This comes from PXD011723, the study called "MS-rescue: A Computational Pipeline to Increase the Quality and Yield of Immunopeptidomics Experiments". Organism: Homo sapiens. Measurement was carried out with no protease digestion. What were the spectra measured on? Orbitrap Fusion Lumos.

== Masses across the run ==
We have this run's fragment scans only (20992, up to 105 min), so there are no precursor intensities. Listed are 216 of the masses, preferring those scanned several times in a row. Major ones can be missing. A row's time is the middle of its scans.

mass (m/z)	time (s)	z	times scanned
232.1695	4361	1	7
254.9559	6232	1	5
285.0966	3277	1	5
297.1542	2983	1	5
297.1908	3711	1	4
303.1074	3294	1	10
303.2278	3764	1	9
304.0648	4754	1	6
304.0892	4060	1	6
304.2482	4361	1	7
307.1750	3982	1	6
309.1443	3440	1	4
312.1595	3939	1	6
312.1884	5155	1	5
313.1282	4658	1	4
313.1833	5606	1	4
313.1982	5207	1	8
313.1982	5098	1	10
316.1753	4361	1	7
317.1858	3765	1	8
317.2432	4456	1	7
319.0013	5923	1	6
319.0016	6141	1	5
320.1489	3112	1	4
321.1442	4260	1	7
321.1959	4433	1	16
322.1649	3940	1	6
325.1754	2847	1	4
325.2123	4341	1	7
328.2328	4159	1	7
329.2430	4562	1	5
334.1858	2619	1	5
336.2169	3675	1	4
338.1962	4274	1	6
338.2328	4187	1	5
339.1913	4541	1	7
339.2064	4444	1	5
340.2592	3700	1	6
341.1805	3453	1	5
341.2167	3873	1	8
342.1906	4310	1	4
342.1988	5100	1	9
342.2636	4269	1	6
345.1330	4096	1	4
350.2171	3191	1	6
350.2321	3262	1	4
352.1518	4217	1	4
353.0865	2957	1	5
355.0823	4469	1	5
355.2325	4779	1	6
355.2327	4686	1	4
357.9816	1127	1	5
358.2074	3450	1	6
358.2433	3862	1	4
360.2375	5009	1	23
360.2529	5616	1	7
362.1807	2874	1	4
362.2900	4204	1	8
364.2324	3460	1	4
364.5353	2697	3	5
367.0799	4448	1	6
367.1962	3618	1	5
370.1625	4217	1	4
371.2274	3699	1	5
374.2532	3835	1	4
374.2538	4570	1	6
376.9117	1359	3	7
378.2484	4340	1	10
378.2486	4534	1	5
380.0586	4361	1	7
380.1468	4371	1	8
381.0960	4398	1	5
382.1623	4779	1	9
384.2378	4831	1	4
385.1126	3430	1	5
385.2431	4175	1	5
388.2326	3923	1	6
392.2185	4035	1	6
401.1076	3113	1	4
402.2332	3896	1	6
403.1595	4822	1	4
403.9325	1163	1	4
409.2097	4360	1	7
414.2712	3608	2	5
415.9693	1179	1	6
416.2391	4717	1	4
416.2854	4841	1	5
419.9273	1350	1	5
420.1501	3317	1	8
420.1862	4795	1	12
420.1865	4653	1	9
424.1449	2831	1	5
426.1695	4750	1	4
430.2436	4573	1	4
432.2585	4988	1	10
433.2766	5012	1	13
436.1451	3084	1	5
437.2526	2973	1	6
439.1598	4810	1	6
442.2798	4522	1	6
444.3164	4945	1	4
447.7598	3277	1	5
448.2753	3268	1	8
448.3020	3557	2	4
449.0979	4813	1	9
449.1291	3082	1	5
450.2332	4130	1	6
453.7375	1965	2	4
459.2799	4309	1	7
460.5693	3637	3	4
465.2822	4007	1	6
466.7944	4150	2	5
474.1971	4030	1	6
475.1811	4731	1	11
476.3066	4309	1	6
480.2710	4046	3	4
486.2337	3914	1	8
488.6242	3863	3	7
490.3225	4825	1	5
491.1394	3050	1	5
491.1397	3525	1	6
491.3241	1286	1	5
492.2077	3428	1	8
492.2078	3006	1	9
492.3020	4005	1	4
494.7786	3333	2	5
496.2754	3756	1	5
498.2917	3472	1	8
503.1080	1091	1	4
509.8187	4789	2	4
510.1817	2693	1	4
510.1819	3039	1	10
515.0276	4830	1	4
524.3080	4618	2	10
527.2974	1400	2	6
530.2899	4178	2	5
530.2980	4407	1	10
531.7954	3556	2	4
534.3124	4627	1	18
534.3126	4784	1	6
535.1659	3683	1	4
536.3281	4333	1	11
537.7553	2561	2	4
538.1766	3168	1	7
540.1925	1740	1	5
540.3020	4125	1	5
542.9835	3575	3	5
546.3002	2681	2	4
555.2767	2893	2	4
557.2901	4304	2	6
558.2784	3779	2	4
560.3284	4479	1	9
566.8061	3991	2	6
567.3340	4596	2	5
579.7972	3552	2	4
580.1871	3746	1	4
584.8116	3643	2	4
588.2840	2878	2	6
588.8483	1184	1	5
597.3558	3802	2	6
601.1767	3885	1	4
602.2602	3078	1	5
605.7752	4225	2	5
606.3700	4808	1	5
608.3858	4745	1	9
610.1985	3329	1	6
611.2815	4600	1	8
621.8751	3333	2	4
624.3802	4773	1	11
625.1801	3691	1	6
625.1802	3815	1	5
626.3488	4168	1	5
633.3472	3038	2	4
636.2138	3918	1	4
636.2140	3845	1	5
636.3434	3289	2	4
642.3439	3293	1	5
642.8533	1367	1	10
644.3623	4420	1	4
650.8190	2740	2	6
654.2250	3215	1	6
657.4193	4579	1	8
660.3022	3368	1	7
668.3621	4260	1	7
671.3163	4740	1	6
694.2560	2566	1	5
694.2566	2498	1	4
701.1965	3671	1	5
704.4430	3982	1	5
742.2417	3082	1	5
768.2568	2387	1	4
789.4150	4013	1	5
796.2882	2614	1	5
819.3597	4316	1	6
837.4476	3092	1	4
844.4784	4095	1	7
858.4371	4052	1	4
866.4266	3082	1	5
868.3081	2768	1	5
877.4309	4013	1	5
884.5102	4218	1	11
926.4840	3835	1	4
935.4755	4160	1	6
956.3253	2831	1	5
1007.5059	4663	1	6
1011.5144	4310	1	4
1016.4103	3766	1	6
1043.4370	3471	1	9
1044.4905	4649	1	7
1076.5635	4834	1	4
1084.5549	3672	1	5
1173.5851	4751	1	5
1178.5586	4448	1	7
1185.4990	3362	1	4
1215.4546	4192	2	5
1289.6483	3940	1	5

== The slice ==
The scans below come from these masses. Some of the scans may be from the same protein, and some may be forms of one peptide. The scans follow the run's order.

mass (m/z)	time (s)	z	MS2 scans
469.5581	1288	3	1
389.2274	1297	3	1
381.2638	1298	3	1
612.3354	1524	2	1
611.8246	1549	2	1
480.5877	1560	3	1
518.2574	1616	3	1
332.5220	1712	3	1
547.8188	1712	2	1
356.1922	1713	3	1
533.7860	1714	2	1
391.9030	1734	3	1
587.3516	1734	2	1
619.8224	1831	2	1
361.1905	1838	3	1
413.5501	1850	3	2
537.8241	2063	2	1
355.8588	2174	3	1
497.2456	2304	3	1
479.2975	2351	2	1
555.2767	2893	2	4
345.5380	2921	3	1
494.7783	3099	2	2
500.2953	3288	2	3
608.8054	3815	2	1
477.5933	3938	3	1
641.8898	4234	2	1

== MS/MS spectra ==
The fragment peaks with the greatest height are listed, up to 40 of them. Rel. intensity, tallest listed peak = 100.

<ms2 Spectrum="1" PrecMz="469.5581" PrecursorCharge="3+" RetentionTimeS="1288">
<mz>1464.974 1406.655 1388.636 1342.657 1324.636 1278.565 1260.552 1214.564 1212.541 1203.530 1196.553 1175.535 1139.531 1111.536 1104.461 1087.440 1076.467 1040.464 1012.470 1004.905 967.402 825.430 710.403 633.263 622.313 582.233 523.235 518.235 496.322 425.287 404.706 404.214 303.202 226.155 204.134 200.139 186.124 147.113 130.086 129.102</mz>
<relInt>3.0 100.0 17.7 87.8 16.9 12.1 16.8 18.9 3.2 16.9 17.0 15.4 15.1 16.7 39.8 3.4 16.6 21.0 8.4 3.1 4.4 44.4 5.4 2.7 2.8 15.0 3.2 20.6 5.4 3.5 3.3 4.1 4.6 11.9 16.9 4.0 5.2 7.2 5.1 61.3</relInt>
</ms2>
Shortlist:
1. RM(+15.99)YDDRNHVGK - 99%
Fragment assignments:
y1-H2O	129.102
y1-NH3	130.086
y1	147.113
y2-H2O	186.124
y2	204.134
y3	303.202
y7-H2O^2+	404.214
y7-NH3^2+	404.706
b4-CH4SO	518.235
int(DRNH)	523.235
b4	582.233
b5-CH4SO	633.263
y6	710.403
y7	825.430
b7	967.402
b8-CH4SO	1040.464
a8	1076.467
b8-NH3	1087.440
b8	1104.461
b9-CH4SO	1139.531
a9	1175.535
b10-CH4SO	1196.553
b9	1203.530
b10	1260.552
parent	1406.655

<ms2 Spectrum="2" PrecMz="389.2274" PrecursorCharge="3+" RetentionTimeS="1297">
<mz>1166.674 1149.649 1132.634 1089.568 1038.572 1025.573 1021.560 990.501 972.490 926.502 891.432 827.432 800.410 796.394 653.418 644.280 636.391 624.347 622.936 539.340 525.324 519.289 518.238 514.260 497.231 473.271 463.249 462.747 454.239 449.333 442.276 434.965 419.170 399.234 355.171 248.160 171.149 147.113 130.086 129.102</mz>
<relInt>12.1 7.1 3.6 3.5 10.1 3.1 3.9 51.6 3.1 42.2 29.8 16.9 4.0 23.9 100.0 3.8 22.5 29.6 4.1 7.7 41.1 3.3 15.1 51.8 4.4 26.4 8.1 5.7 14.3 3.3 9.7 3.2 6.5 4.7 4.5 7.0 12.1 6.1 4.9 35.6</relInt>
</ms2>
Shortlist:
1. KLKGDYRTGK - 90%
Fragment assignments:
y1-H2O	129.102
y1-NH3	130.086
y1	147.113
y8-NH3^2+	454.239
y8^2+	462.747
y9^2+	519.289
y5	624.347
y7	796.394

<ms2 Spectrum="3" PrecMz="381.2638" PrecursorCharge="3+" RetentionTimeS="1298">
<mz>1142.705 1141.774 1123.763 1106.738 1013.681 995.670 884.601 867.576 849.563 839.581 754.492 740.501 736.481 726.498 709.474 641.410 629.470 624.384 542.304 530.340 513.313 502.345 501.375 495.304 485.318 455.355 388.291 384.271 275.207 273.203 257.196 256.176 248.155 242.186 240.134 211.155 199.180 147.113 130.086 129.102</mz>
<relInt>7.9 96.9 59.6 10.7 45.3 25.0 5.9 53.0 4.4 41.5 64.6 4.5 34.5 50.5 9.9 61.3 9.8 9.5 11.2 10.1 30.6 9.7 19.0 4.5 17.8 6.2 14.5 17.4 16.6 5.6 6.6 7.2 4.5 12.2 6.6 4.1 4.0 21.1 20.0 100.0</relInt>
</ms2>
Shortlist:
1. RVKEKIIKK - 99%
Fragment assignments:
y1-H2O	129.102
y1-NH3	130.086
y1	147.113
int(KI)	242.186
b4-H2O^2+	248.155
b2	256.176
y2-H2O	257.196
y2	275.207
b3	384.271
y3	388.291
a4	485.318
b4-H2O	495.304
y4	501.375
b4	513.313
b5-NH3	624.384
y5	629.470
b5	641.410
a6	726.498
b6-H2O	736.481
y6-H2O	740.501
b6	754.492
a7	839.581
b7-H2O	849.563
b7	867.576
b8	995.670
parent	1141.774

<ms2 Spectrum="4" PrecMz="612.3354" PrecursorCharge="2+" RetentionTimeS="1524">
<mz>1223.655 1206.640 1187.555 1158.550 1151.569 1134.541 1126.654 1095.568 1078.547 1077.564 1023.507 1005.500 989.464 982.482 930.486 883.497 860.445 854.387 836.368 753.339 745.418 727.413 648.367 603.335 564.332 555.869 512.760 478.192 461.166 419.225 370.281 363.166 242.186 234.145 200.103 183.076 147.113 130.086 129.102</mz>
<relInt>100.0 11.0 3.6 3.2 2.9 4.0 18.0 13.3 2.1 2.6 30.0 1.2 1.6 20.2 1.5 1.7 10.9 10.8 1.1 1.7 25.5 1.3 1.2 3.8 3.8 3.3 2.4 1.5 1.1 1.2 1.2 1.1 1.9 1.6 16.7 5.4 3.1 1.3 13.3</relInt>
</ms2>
Shortlist:
1. KLKTEENSFK - 99%
Fragment assignments:
y1-H2O	129.102
y1-NH3	130.086
y1	147.113
b2	242.186
b3	370.281
y6	753.339
y7-H2O	836.368
y7	854.387
b8	930.486
y8	982.482
b9	1077.564
y9-NH3	1078.547
y9	1095.568
parent	1223.655
Looks chimeric with: AQYDPTKNASK, 2+, precursor 611.81. Ions: b2 200.103, y2 234.145, b3 363.166, y4 419.225, b4 478.192, y6 648.367, y7 745.418, y8 860.445, b9 989.464, y9 1023.507, y10 1151.569

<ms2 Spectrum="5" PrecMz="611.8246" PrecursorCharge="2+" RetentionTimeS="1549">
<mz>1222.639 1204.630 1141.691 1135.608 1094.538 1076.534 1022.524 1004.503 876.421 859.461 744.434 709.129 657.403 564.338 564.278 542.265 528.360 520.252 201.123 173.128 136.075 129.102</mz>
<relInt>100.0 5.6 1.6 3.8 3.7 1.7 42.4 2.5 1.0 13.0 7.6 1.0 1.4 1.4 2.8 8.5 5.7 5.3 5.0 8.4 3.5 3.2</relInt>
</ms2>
Shortlist:
1. SLYDSEPRKK - 99%
Fragment assignments:
y1-H2O	129.102
imm(Y)	136.075
a2	173.128
b2	201.123
y4	528.360
y5	657.403
y6	744.434
y7	859.461
y8	1022.524
b9	1076.534
y9	1135.608
parent	1222.639

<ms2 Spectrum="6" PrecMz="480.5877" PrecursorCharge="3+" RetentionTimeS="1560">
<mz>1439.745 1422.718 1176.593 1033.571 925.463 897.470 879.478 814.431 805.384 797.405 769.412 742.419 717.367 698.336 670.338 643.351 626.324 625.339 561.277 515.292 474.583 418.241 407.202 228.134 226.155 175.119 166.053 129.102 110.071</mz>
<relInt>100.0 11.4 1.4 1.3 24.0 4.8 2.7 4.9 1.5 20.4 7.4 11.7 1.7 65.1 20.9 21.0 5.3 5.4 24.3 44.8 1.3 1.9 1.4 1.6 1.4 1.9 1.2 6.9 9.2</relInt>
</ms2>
Shortlist:
1. RSYPGHVQPATAR - 99%
Fragment assignments:
imm(H)	110.071
y1	175.119
int(VQ)	228.134
b3	407.202
y4	418.241
parent-H2O^3+	474.583
y5	515.292
b5	561.277
y6-H2O	625.339
y6-NH3	626.324
y6	643.351
a6	670.338
b6	698.336
y7	742.419
a7	769.412
b7	797.405
y8	879.478
a8	897.470
b8	925.463
b11-H2O	1176.593
parent	1439.745

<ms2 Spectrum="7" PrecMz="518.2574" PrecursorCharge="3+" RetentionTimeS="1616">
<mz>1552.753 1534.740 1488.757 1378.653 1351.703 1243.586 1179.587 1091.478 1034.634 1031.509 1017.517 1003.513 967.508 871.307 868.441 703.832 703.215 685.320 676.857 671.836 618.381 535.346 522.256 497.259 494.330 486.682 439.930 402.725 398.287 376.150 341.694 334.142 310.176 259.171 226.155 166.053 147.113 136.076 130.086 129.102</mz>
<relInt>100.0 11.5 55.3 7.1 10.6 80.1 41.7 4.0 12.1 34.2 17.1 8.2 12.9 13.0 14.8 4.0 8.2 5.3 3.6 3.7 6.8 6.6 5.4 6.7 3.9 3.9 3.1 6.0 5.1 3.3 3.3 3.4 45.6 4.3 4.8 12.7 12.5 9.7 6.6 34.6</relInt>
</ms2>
Shortlist:
1. RLKHM(+15.99)ADYPDYK - 99%
Fragment assignments:
y1-H2O	129.102
y1-NH3	130.086
imm(Y)	136.076
y1	147.113
b4-H2O^2+	259.171
y2	310.176
b5^2+	341.694
int(DYP)	376.150
b3	398.287
y4	522.256
b4	535.346
b5-CH4SO	618.381
y5	685.320
b11^2+	703.832
b7	868.441
b8-CH4SO	967.508
a8	1003.513
b8	1031.509
y9-CH4SO	1091.478
b10-CH4SO	1179.587
b10	1243.586
y11-H2O	1378.653
parent	1552.753

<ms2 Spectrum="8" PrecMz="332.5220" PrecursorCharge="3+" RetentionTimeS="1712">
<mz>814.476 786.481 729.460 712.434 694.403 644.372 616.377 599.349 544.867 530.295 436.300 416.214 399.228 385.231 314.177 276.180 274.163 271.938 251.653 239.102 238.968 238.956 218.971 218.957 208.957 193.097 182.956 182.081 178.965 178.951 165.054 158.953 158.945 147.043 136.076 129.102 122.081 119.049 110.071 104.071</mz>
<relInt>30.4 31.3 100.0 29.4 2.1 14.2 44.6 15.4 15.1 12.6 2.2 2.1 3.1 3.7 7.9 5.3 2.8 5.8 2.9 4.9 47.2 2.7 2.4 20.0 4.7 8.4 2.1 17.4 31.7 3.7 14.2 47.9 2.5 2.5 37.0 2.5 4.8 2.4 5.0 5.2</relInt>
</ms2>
Shortlist: no peptide assigned

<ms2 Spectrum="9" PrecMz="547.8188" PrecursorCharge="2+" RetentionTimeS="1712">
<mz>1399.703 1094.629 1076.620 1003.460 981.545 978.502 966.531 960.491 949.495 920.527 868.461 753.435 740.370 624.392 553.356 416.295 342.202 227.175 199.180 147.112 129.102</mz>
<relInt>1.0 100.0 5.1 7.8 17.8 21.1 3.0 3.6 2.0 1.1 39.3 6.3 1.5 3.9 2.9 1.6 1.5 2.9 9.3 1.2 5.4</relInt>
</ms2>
Shortlist:
1. IIDEAHRLK - 99%
Fragment assignments:
y1-H2O	129.102
y1	147.112
a2	199.180
b2	227.175
b3	342.202
y3	416.295
y4	553.356
y5	624.392
y6	753.435
y7	868.461
y8	981.545
parent	1094.629

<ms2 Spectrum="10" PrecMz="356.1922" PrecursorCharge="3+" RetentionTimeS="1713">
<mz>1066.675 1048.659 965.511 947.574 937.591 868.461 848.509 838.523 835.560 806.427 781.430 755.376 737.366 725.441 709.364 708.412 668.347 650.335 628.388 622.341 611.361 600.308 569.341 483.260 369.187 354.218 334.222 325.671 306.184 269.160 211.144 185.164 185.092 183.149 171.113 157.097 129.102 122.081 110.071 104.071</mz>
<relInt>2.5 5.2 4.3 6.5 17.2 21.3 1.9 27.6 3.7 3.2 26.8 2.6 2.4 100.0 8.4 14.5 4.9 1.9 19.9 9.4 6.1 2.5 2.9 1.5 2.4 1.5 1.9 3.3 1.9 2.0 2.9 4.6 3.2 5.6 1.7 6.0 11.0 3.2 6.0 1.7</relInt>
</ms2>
Shortlist:
1. TPSPARSTHL - 90%
Fragment assignments:
imm(H)	110.071
a2	171.113
y2	269.160
y9^2+	483.260
y7	781.430
y8	868.461
y9	965.511
Looks chimeric with: KVIPPIRSR, 3+, precursor 355.90. Ions: y5 628.388, y6 725.441, y7 838.523, y8 937.591

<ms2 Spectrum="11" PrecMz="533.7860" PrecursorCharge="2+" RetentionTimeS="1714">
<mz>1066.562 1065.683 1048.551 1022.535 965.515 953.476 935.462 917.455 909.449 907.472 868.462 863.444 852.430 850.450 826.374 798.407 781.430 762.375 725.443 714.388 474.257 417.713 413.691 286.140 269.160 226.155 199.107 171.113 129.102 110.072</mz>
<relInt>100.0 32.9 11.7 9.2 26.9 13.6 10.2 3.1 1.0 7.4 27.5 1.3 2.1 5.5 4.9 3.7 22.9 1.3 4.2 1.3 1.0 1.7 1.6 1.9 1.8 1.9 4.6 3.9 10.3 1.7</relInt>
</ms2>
Same neutral mass as scan 10, in a different charge state and at about the same time. Recurring here: scan 10's y2, y7, y8 and y9.
Shortlist:
1. TPSPARSTHL - 99%
Fragment assignments:
imm(H)	110.072
a2	171.113
b2	199.107
y2	269.160
b3	286.140
y9-H2O^2+	474.257
y7	781.430
b8	798.407
y8-H2O	850.450
y8	868.462
a9	907.472
b9-H2O	917.455
b9	935.462
y9	965.515
parent	1066.562

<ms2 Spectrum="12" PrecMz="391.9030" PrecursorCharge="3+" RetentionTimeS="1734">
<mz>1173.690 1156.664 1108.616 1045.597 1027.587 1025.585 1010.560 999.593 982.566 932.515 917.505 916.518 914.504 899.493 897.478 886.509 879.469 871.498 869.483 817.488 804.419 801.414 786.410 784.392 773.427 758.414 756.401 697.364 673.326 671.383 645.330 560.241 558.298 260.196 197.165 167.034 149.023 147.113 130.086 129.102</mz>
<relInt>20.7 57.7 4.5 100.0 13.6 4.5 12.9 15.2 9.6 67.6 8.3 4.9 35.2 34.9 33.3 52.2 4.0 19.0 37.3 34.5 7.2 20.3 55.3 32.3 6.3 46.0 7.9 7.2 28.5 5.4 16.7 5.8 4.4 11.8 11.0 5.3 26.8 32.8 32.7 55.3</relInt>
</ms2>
Shortlist:
1. KLDNSRSILK - 99%
Fragment assignments:
y1-H2O	129.102
y1-NH3	130.086
y1	147.113
y2	260.196
b6-NH3	697.364
a7	773.427
b7-NH3	784.392
b7	801.414
y7	817.488
a8	886.509
b8-NH3	897.478
b8	914.504
y8	932.515
a9	999.593
b9-NH3	1010.560
b9	1027.587
y9	1045.597
parent	1173.690

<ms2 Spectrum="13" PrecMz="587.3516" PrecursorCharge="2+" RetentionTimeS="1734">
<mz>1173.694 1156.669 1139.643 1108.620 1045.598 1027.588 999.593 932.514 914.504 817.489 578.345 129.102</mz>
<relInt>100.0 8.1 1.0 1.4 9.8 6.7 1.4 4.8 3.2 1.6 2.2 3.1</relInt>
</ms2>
Same neutral mass as scan 12, at another charge and at about the same time. Shared peaks include that scan's b8, b9, y7, y8 and y9.
Shortlist:
1. KLDNSRSILK - 99%
Fragment assignments:
y1-H2O	129.102
parent-H2O^2+	578.345
y7	817.489
b8	914.504
y8	932.514
a9	999.593
b9	1027.588
y9	1045.598
parent	1173.694

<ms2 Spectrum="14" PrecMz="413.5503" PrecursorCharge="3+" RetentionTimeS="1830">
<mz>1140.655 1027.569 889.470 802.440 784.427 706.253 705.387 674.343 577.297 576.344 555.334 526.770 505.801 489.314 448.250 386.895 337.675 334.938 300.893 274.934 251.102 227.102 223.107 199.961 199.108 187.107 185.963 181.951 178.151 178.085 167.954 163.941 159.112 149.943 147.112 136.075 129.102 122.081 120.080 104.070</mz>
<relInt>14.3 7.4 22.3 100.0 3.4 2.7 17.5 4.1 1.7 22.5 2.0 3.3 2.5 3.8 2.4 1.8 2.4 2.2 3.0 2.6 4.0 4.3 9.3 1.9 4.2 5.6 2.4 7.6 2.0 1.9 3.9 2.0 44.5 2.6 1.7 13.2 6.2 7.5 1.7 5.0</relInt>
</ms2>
Shortlist:
1. SVYSPESSVRK - 99%
Fragment assignments:
y1-H2O	129.102
imm(Y)	136.075
y1	147.112
a2	159.112
b2	187.107
int(PE-CO)	199.108
int(YS-CO)	223.107
int(PE)	227.102
int(YS)	251.102
y4	489.314
y9^2+	526.770
y5	576.344
y6	705.387
y7-H2O	784.427
y7	802.440
y8	889.470

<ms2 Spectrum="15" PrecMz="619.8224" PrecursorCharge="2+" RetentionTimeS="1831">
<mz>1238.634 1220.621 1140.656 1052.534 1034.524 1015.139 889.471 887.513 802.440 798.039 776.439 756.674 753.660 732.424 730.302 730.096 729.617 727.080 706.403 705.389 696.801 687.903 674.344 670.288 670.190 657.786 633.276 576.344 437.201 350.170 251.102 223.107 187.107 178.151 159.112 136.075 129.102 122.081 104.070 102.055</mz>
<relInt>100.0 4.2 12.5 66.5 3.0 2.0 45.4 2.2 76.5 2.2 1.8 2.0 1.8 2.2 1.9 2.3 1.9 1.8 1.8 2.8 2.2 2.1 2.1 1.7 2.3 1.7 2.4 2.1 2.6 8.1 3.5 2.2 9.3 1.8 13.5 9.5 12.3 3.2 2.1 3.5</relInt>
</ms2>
The same neutral mass as scan 14, at another charge and at about the same time. The peaks in common include that scan's b2, y5, y6, y7 and y8.
Shortlist:
1. SVYSPESSVRK - 99%
Fragment assignments:
imm(E)	102.055
y1-H2O	129.102
imm(Y)	136.075
a2	159.112
b2	187.107
int(YS-CO)	223.107
int(YS)	251.102
b3	350.170
b4	437.201
y5	576.344
y6	705.389
y7	802.440
y8	889.471
y9-H2O	1034.524
y9	1052.534
parent	1238.634

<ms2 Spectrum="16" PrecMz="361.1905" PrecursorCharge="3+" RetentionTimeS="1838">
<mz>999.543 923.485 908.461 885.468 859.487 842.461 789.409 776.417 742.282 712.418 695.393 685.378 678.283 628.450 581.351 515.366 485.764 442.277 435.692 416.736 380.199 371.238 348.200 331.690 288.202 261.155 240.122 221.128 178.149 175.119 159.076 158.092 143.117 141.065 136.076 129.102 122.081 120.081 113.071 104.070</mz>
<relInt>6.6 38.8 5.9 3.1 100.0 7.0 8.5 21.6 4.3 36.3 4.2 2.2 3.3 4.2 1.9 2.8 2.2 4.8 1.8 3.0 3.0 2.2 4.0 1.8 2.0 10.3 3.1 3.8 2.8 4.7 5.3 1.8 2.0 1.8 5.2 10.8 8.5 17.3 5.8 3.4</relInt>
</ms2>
Shortlist:
1. GTFNRAM(+15.99)LR - 99%
Fragment assignments:
imm(F)	120.081
b2-H2O	141.065
y1-NH3	158.092
b2	159.076
y1	175.119
y2	288.202
y5^2+	331.690
y3-CH4SO	371.238
y6-NH3^2+	380.199
y4-CH4SO	442.277
y6-CH4SO	712.418
y6	776.417
y7-CH4SO	859.487
y7	923.485

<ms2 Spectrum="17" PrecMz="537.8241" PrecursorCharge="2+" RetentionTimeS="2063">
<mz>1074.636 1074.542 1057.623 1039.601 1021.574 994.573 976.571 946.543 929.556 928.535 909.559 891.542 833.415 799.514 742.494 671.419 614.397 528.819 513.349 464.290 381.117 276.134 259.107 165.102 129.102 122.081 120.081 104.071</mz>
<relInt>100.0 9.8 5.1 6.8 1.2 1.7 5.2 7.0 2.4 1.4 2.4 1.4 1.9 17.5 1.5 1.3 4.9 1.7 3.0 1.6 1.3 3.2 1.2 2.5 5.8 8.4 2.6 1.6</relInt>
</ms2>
Shortlist:
1. FQGKTPLRK - 99%
Fragment assignments:
imm(F)	120.081
y1-H2O	129.102
b2-NH3	259.107
b2	276.134
y8^2+	464.290
y4	513.349
parent-H2O^2+	528.819
y5	614.397
y6	742.494
y7	799.514
y8-H2O	909.559
b8	928.535
parent	1074.636

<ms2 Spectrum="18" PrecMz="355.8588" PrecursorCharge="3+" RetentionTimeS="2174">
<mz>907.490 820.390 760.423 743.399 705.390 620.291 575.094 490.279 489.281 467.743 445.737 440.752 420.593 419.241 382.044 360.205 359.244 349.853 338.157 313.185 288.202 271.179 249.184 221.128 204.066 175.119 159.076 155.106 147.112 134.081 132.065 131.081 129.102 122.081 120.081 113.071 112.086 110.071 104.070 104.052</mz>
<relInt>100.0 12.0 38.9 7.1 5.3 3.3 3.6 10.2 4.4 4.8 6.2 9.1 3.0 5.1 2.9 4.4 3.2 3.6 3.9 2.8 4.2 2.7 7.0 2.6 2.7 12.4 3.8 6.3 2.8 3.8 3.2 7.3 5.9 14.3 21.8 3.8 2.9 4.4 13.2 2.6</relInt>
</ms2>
Relative to scan 16, this peptide measures about 16.00 Da lighter. Recurring here: scan 16's b2, y1 and y2. Moved by the same mass: that scan's y6 to 760.423, y7 to 907.490.
Shortlist:
1. GTFNRAMLR - 99%
Fragment assignments:
imm(M)	104.052
imm(R-NH3)	112.086
imm(F)	120.081
a2	131.081
b2	159.076
y1	175.119
y2-NH3	271.179
y2	288.202
parent-H2O^3+	349.853
y3	419.241
y7-NH3^2+	445.737
y4	490.279
y6-NH3	743.399
y6	760.423
y7	907.490

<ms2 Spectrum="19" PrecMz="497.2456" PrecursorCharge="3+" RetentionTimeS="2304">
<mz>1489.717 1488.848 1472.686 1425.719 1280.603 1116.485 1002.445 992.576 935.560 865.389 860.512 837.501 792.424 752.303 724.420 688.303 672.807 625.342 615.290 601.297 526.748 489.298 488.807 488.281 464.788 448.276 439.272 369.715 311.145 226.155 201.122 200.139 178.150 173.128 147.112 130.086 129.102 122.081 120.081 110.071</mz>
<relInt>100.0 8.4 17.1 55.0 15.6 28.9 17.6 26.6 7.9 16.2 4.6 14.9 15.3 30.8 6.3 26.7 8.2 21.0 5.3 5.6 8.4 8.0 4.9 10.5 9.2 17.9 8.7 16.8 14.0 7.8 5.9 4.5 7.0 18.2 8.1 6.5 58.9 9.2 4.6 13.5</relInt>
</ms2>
Shortlist:
1. RM(+15.99)FADDLHNLNK - 99%
Fragment assignments:
imm(H)	110.071
imm(F)	120.081
y1-H2O	129.102
y1-NH3	130.086
y1	147.112
y6^2+	369.715
y4	488.281
b10^2+	615.290
y5	625.342
b6-CH4SO	688.303
b6	752.303
b7	865.389
b8	1002.445
b9	1116.485
parent	1489.717

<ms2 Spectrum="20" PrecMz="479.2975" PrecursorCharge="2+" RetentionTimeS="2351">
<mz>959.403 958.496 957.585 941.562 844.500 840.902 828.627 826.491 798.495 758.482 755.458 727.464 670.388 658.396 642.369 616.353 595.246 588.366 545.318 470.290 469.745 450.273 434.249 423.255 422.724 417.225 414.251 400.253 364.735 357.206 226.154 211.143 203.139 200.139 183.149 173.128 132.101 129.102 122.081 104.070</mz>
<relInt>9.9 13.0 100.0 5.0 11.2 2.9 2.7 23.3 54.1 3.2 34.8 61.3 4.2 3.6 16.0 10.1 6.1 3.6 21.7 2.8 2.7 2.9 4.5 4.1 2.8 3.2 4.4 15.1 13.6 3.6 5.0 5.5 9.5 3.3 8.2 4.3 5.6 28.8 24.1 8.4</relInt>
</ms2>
Shortlist:
1. RPYKPIAL - 90%
Fragment assignments:
y1	132.101
y2	203.139
b3	417.225
parent-H2O^2+	470.290
b4	545.318
b5	642.369
int(PYKPIA)	670.388
a6	727.464
b6	755.458
a7	798.495
b7	826.491
parent	957.585

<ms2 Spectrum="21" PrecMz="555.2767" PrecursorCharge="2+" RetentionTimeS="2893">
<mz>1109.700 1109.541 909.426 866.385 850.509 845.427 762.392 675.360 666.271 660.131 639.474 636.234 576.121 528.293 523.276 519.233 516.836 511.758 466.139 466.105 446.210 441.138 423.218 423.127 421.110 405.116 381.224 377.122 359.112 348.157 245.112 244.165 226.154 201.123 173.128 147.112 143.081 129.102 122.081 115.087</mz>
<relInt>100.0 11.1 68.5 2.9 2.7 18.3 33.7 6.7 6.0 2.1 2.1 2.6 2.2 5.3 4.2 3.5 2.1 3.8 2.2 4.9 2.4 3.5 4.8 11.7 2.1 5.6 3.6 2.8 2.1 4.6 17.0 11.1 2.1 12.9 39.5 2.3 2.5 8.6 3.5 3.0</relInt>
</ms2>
Shortlist:
1. SIM(+15.99)SFFHPK - 99%
Fragment assignments:
y1-H2O	129.102
y1	147.112
a2	173.128
b2	201.123
y2-H2O	226.154
y2	244.165
b3	348.157
y3	381.224
y7-H2O^2+	446.210
y8^2+	511.758
int(SFFH)	519.233
parent-CH4SO^2+	523.276
y4	528.293
y5	675.360
y6	762.392
y7-CH4SO	845.427
b7	866.385
y7	909.426
parent	1109.541

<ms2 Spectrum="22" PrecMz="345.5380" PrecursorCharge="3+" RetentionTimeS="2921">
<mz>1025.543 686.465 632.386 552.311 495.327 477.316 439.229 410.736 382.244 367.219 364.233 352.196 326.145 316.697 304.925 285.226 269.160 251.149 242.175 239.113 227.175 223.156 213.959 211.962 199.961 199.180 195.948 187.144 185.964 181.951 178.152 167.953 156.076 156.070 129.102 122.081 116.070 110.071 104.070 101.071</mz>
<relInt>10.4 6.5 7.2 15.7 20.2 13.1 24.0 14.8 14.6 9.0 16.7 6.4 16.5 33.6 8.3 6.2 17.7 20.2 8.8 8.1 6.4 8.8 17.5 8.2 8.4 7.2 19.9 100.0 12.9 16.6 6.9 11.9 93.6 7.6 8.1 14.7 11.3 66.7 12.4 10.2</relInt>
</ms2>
Shortlist:
1. TLSTHLLIH - 95%
2. SLTTHLLIH - 5%
Fragment assignments under the best match:
imm(H)	110.071
y1	156.076
a2	187.144
int(LL-CO)	199.180
int(LL)	227.175
int(TH)	239.113
y2-H2O	251.149
y2	269.160
y5^2+	316.697
int(STH)	326.145
int(THL)	352.196
y3-H2O	364.233
y6^2+	367.219
y3	382.244
y7^2+	410.736
int(LSTH)	439.229
y4-H2O	477.316
y4	495.327
y5	632.386

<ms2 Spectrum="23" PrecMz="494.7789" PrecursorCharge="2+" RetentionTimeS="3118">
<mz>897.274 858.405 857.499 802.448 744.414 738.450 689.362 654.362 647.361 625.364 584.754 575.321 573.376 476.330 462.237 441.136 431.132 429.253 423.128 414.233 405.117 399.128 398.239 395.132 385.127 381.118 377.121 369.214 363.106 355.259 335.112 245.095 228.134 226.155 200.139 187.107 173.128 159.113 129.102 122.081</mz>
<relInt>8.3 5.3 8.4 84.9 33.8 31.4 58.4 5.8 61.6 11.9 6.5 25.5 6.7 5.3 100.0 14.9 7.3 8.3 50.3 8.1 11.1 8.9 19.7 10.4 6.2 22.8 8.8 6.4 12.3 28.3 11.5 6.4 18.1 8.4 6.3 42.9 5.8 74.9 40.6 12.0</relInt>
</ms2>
Shortlist:
1. SVLNIPM(+15.99)AK - 99%
Fragment assignments:
y1-H2O	129.102
a2	159.113
b2	187.107
y2-H2O	200.139
int(LN)	228.134
int(PM(+15.99))	245.095
y4-CH4SO	398.239
b4	414.233
y4	462.237
y5	575.321
y6-CH4SO	625.364
y6	689.362
y7-CH4SO	738.450
y7	802.448

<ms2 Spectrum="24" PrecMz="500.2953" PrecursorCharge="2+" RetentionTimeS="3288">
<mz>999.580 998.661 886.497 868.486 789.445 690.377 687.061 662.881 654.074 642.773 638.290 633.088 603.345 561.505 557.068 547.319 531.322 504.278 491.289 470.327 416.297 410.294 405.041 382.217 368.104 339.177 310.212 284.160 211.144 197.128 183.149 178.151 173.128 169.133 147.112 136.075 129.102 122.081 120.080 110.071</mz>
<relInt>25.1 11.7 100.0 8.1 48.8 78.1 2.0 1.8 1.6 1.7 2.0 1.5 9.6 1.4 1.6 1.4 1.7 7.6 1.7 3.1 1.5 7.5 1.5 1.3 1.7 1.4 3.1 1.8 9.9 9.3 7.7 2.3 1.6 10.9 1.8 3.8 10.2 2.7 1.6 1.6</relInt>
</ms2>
Shortlist:
1. LPVSVSREL - 95%
Fragment assignments:
int(PV-CO)	169.133
a2	183.149
int(PV)	197.128
b2	211.144
int(PVS)	284.160
b3	310.212
parent-H2O^2+	491.289
y4	504.278
y5	603.345
y6	690.377
y7	789.445
b8	868.486
y8	886.497
parent	999.580

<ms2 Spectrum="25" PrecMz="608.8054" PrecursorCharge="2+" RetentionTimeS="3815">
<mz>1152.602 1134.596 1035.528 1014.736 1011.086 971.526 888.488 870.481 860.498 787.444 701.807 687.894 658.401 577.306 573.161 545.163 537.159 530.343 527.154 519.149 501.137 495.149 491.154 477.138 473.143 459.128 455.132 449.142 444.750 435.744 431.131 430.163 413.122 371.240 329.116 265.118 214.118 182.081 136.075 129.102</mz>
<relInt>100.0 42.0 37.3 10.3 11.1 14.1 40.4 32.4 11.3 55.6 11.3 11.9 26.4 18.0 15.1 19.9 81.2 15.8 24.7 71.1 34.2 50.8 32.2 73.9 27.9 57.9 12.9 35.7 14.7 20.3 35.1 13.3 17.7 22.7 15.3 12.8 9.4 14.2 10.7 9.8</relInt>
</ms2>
Shortlist:
1. FRLLQETM(+15.99)Y - 99%
Fragment assignments:
imm(Y)	136.075
y1	182.081
y2-CH4SO	265.118
y2	329.116
y3	430.163
b7-H2O^2+	435.744
b7^2+	444.750
b4	530.343
b5	658.401
b6	787.444
a7	860.498
b7-H2O	870.481
b7	888.488
b8-CH4SO	971.526
b8	1035.528

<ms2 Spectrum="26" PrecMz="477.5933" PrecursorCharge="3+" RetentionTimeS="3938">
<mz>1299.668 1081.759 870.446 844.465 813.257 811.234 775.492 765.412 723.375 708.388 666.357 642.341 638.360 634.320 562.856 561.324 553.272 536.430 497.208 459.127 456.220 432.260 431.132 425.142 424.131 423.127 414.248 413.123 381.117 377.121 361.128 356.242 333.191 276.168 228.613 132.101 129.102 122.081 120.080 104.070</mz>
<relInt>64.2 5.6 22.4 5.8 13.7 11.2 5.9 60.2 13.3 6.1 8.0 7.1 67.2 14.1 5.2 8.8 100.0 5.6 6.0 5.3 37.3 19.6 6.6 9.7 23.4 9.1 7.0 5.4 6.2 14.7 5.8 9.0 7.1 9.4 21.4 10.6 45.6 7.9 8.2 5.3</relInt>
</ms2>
Shortlist:
1. SPRDPLGFKVSDL - 99%
Fragment assignments:
imm(F)	120.080
y1	132.101
b4^2+	228.613
int(FK)	276.168
int(GFK)	333.191
int(GFKV)	432.260
b4	456.220
b5	553.272
y5	561.324
a6	638.360
b6	666.357
y6	708.388
b7	723.375
y7	765.412
b8	870.446
b12	1299.668

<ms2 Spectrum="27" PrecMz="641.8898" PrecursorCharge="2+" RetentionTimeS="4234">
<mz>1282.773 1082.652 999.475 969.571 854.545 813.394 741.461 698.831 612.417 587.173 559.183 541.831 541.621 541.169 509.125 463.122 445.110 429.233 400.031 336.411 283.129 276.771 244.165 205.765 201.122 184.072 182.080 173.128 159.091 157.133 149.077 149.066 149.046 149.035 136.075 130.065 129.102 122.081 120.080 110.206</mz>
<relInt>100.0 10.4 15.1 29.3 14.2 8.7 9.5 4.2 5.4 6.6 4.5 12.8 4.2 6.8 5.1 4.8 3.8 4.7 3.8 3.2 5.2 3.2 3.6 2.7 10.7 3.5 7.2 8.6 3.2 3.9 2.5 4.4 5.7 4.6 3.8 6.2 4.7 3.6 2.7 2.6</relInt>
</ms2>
Shortlist:
1. SLIDLEVLRPK - 99%
Fragment assignments:
y1-H2O	129.102
a2	173.128
b2	201.122
y2	244.165
b4	429.233
y9^2+	541.831
y5	612.417
y6	741.461
y7	854.545
y8	969.571
y9	1082.652
parent	1282.773

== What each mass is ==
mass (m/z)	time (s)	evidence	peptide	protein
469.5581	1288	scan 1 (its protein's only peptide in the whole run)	RM(+15.99)YDDRNHVGK	DMTF1 (rests on one peptide)
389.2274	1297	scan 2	KLKGDYRTGK	MDN1
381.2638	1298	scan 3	RVKEKIIKK	IFT122
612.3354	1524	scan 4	KLKTEENSFK	NUF2
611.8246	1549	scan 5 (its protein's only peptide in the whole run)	SLYDSEPRKK	MEX3B (rests on one peptide)
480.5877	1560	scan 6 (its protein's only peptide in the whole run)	RSYPGHVQPATAR	HOOK3 (rests on one peptide)
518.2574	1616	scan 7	RLKHM(+15.99)ADYPDYK	SOX12 (or a close relative)
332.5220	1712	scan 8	unknown	-
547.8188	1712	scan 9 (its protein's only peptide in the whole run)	IIDEAHRLK	CHD8 (or a close relative) (rests on one peptide)
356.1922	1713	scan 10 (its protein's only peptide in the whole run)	TPSPARSTHL	ESS2 (rests on one peptide)
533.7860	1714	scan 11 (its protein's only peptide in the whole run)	TPSPARSTHL	ESS2 (rests on one peptide)
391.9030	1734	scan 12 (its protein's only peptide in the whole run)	KLDNSRSILK	CTDNEP1 (rests on one peptide)
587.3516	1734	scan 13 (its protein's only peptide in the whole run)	KLDNSRSILK	CTDNEP1 (rests on one peptide)
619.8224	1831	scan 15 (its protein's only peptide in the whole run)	SVYSPESSVRK	PPIP5K1 (rests on one peptide)
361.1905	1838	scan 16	GTFNRAM(+15.99)LR	DYNC1H1
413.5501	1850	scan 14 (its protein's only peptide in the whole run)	SVYSPESSVRK	PPIP5K1 (rests on one peptide)
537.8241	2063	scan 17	FQGKTPLRK	TPX2
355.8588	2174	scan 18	GTFNRAMLR	DYNC1H1
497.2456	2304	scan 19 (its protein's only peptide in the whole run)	RM(+15.99)FADDLHNLNK	MRPL51 (rests on one peptide)
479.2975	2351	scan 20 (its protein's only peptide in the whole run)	RPYKPIAL	MTA1 (rests on one peptide)
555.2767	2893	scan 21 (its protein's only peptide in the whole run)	SIM(+15.99)SFFHPK	LIG1 (rests on one peptide)
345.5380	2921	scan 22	TLSTHLLIH	GFI1 (or a close relative)
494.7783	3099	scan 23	SVLNIPM(+15.99)AK	VPS13A
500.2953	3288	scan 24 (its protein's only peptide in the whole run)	LPVSVSREL	PRR14L (rests on one peptide)
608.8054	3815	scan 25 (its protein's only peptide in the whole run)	FRLLQETM(+15.99)Y	CCNB1 (rests on one peptide)
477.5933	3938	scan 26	SPRDPLGFKVSDL	PLEKHG2
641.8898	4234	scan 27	SLIDLEVLRPK	IFT122

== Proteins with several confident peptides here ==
- Scans 3 and 27: 2 peptides of Intraflagellar transport protein 122 homolog (IFT122, Q9HBG6). These scans cover residues 425-433 and 1109-1119 of its 1241 residues.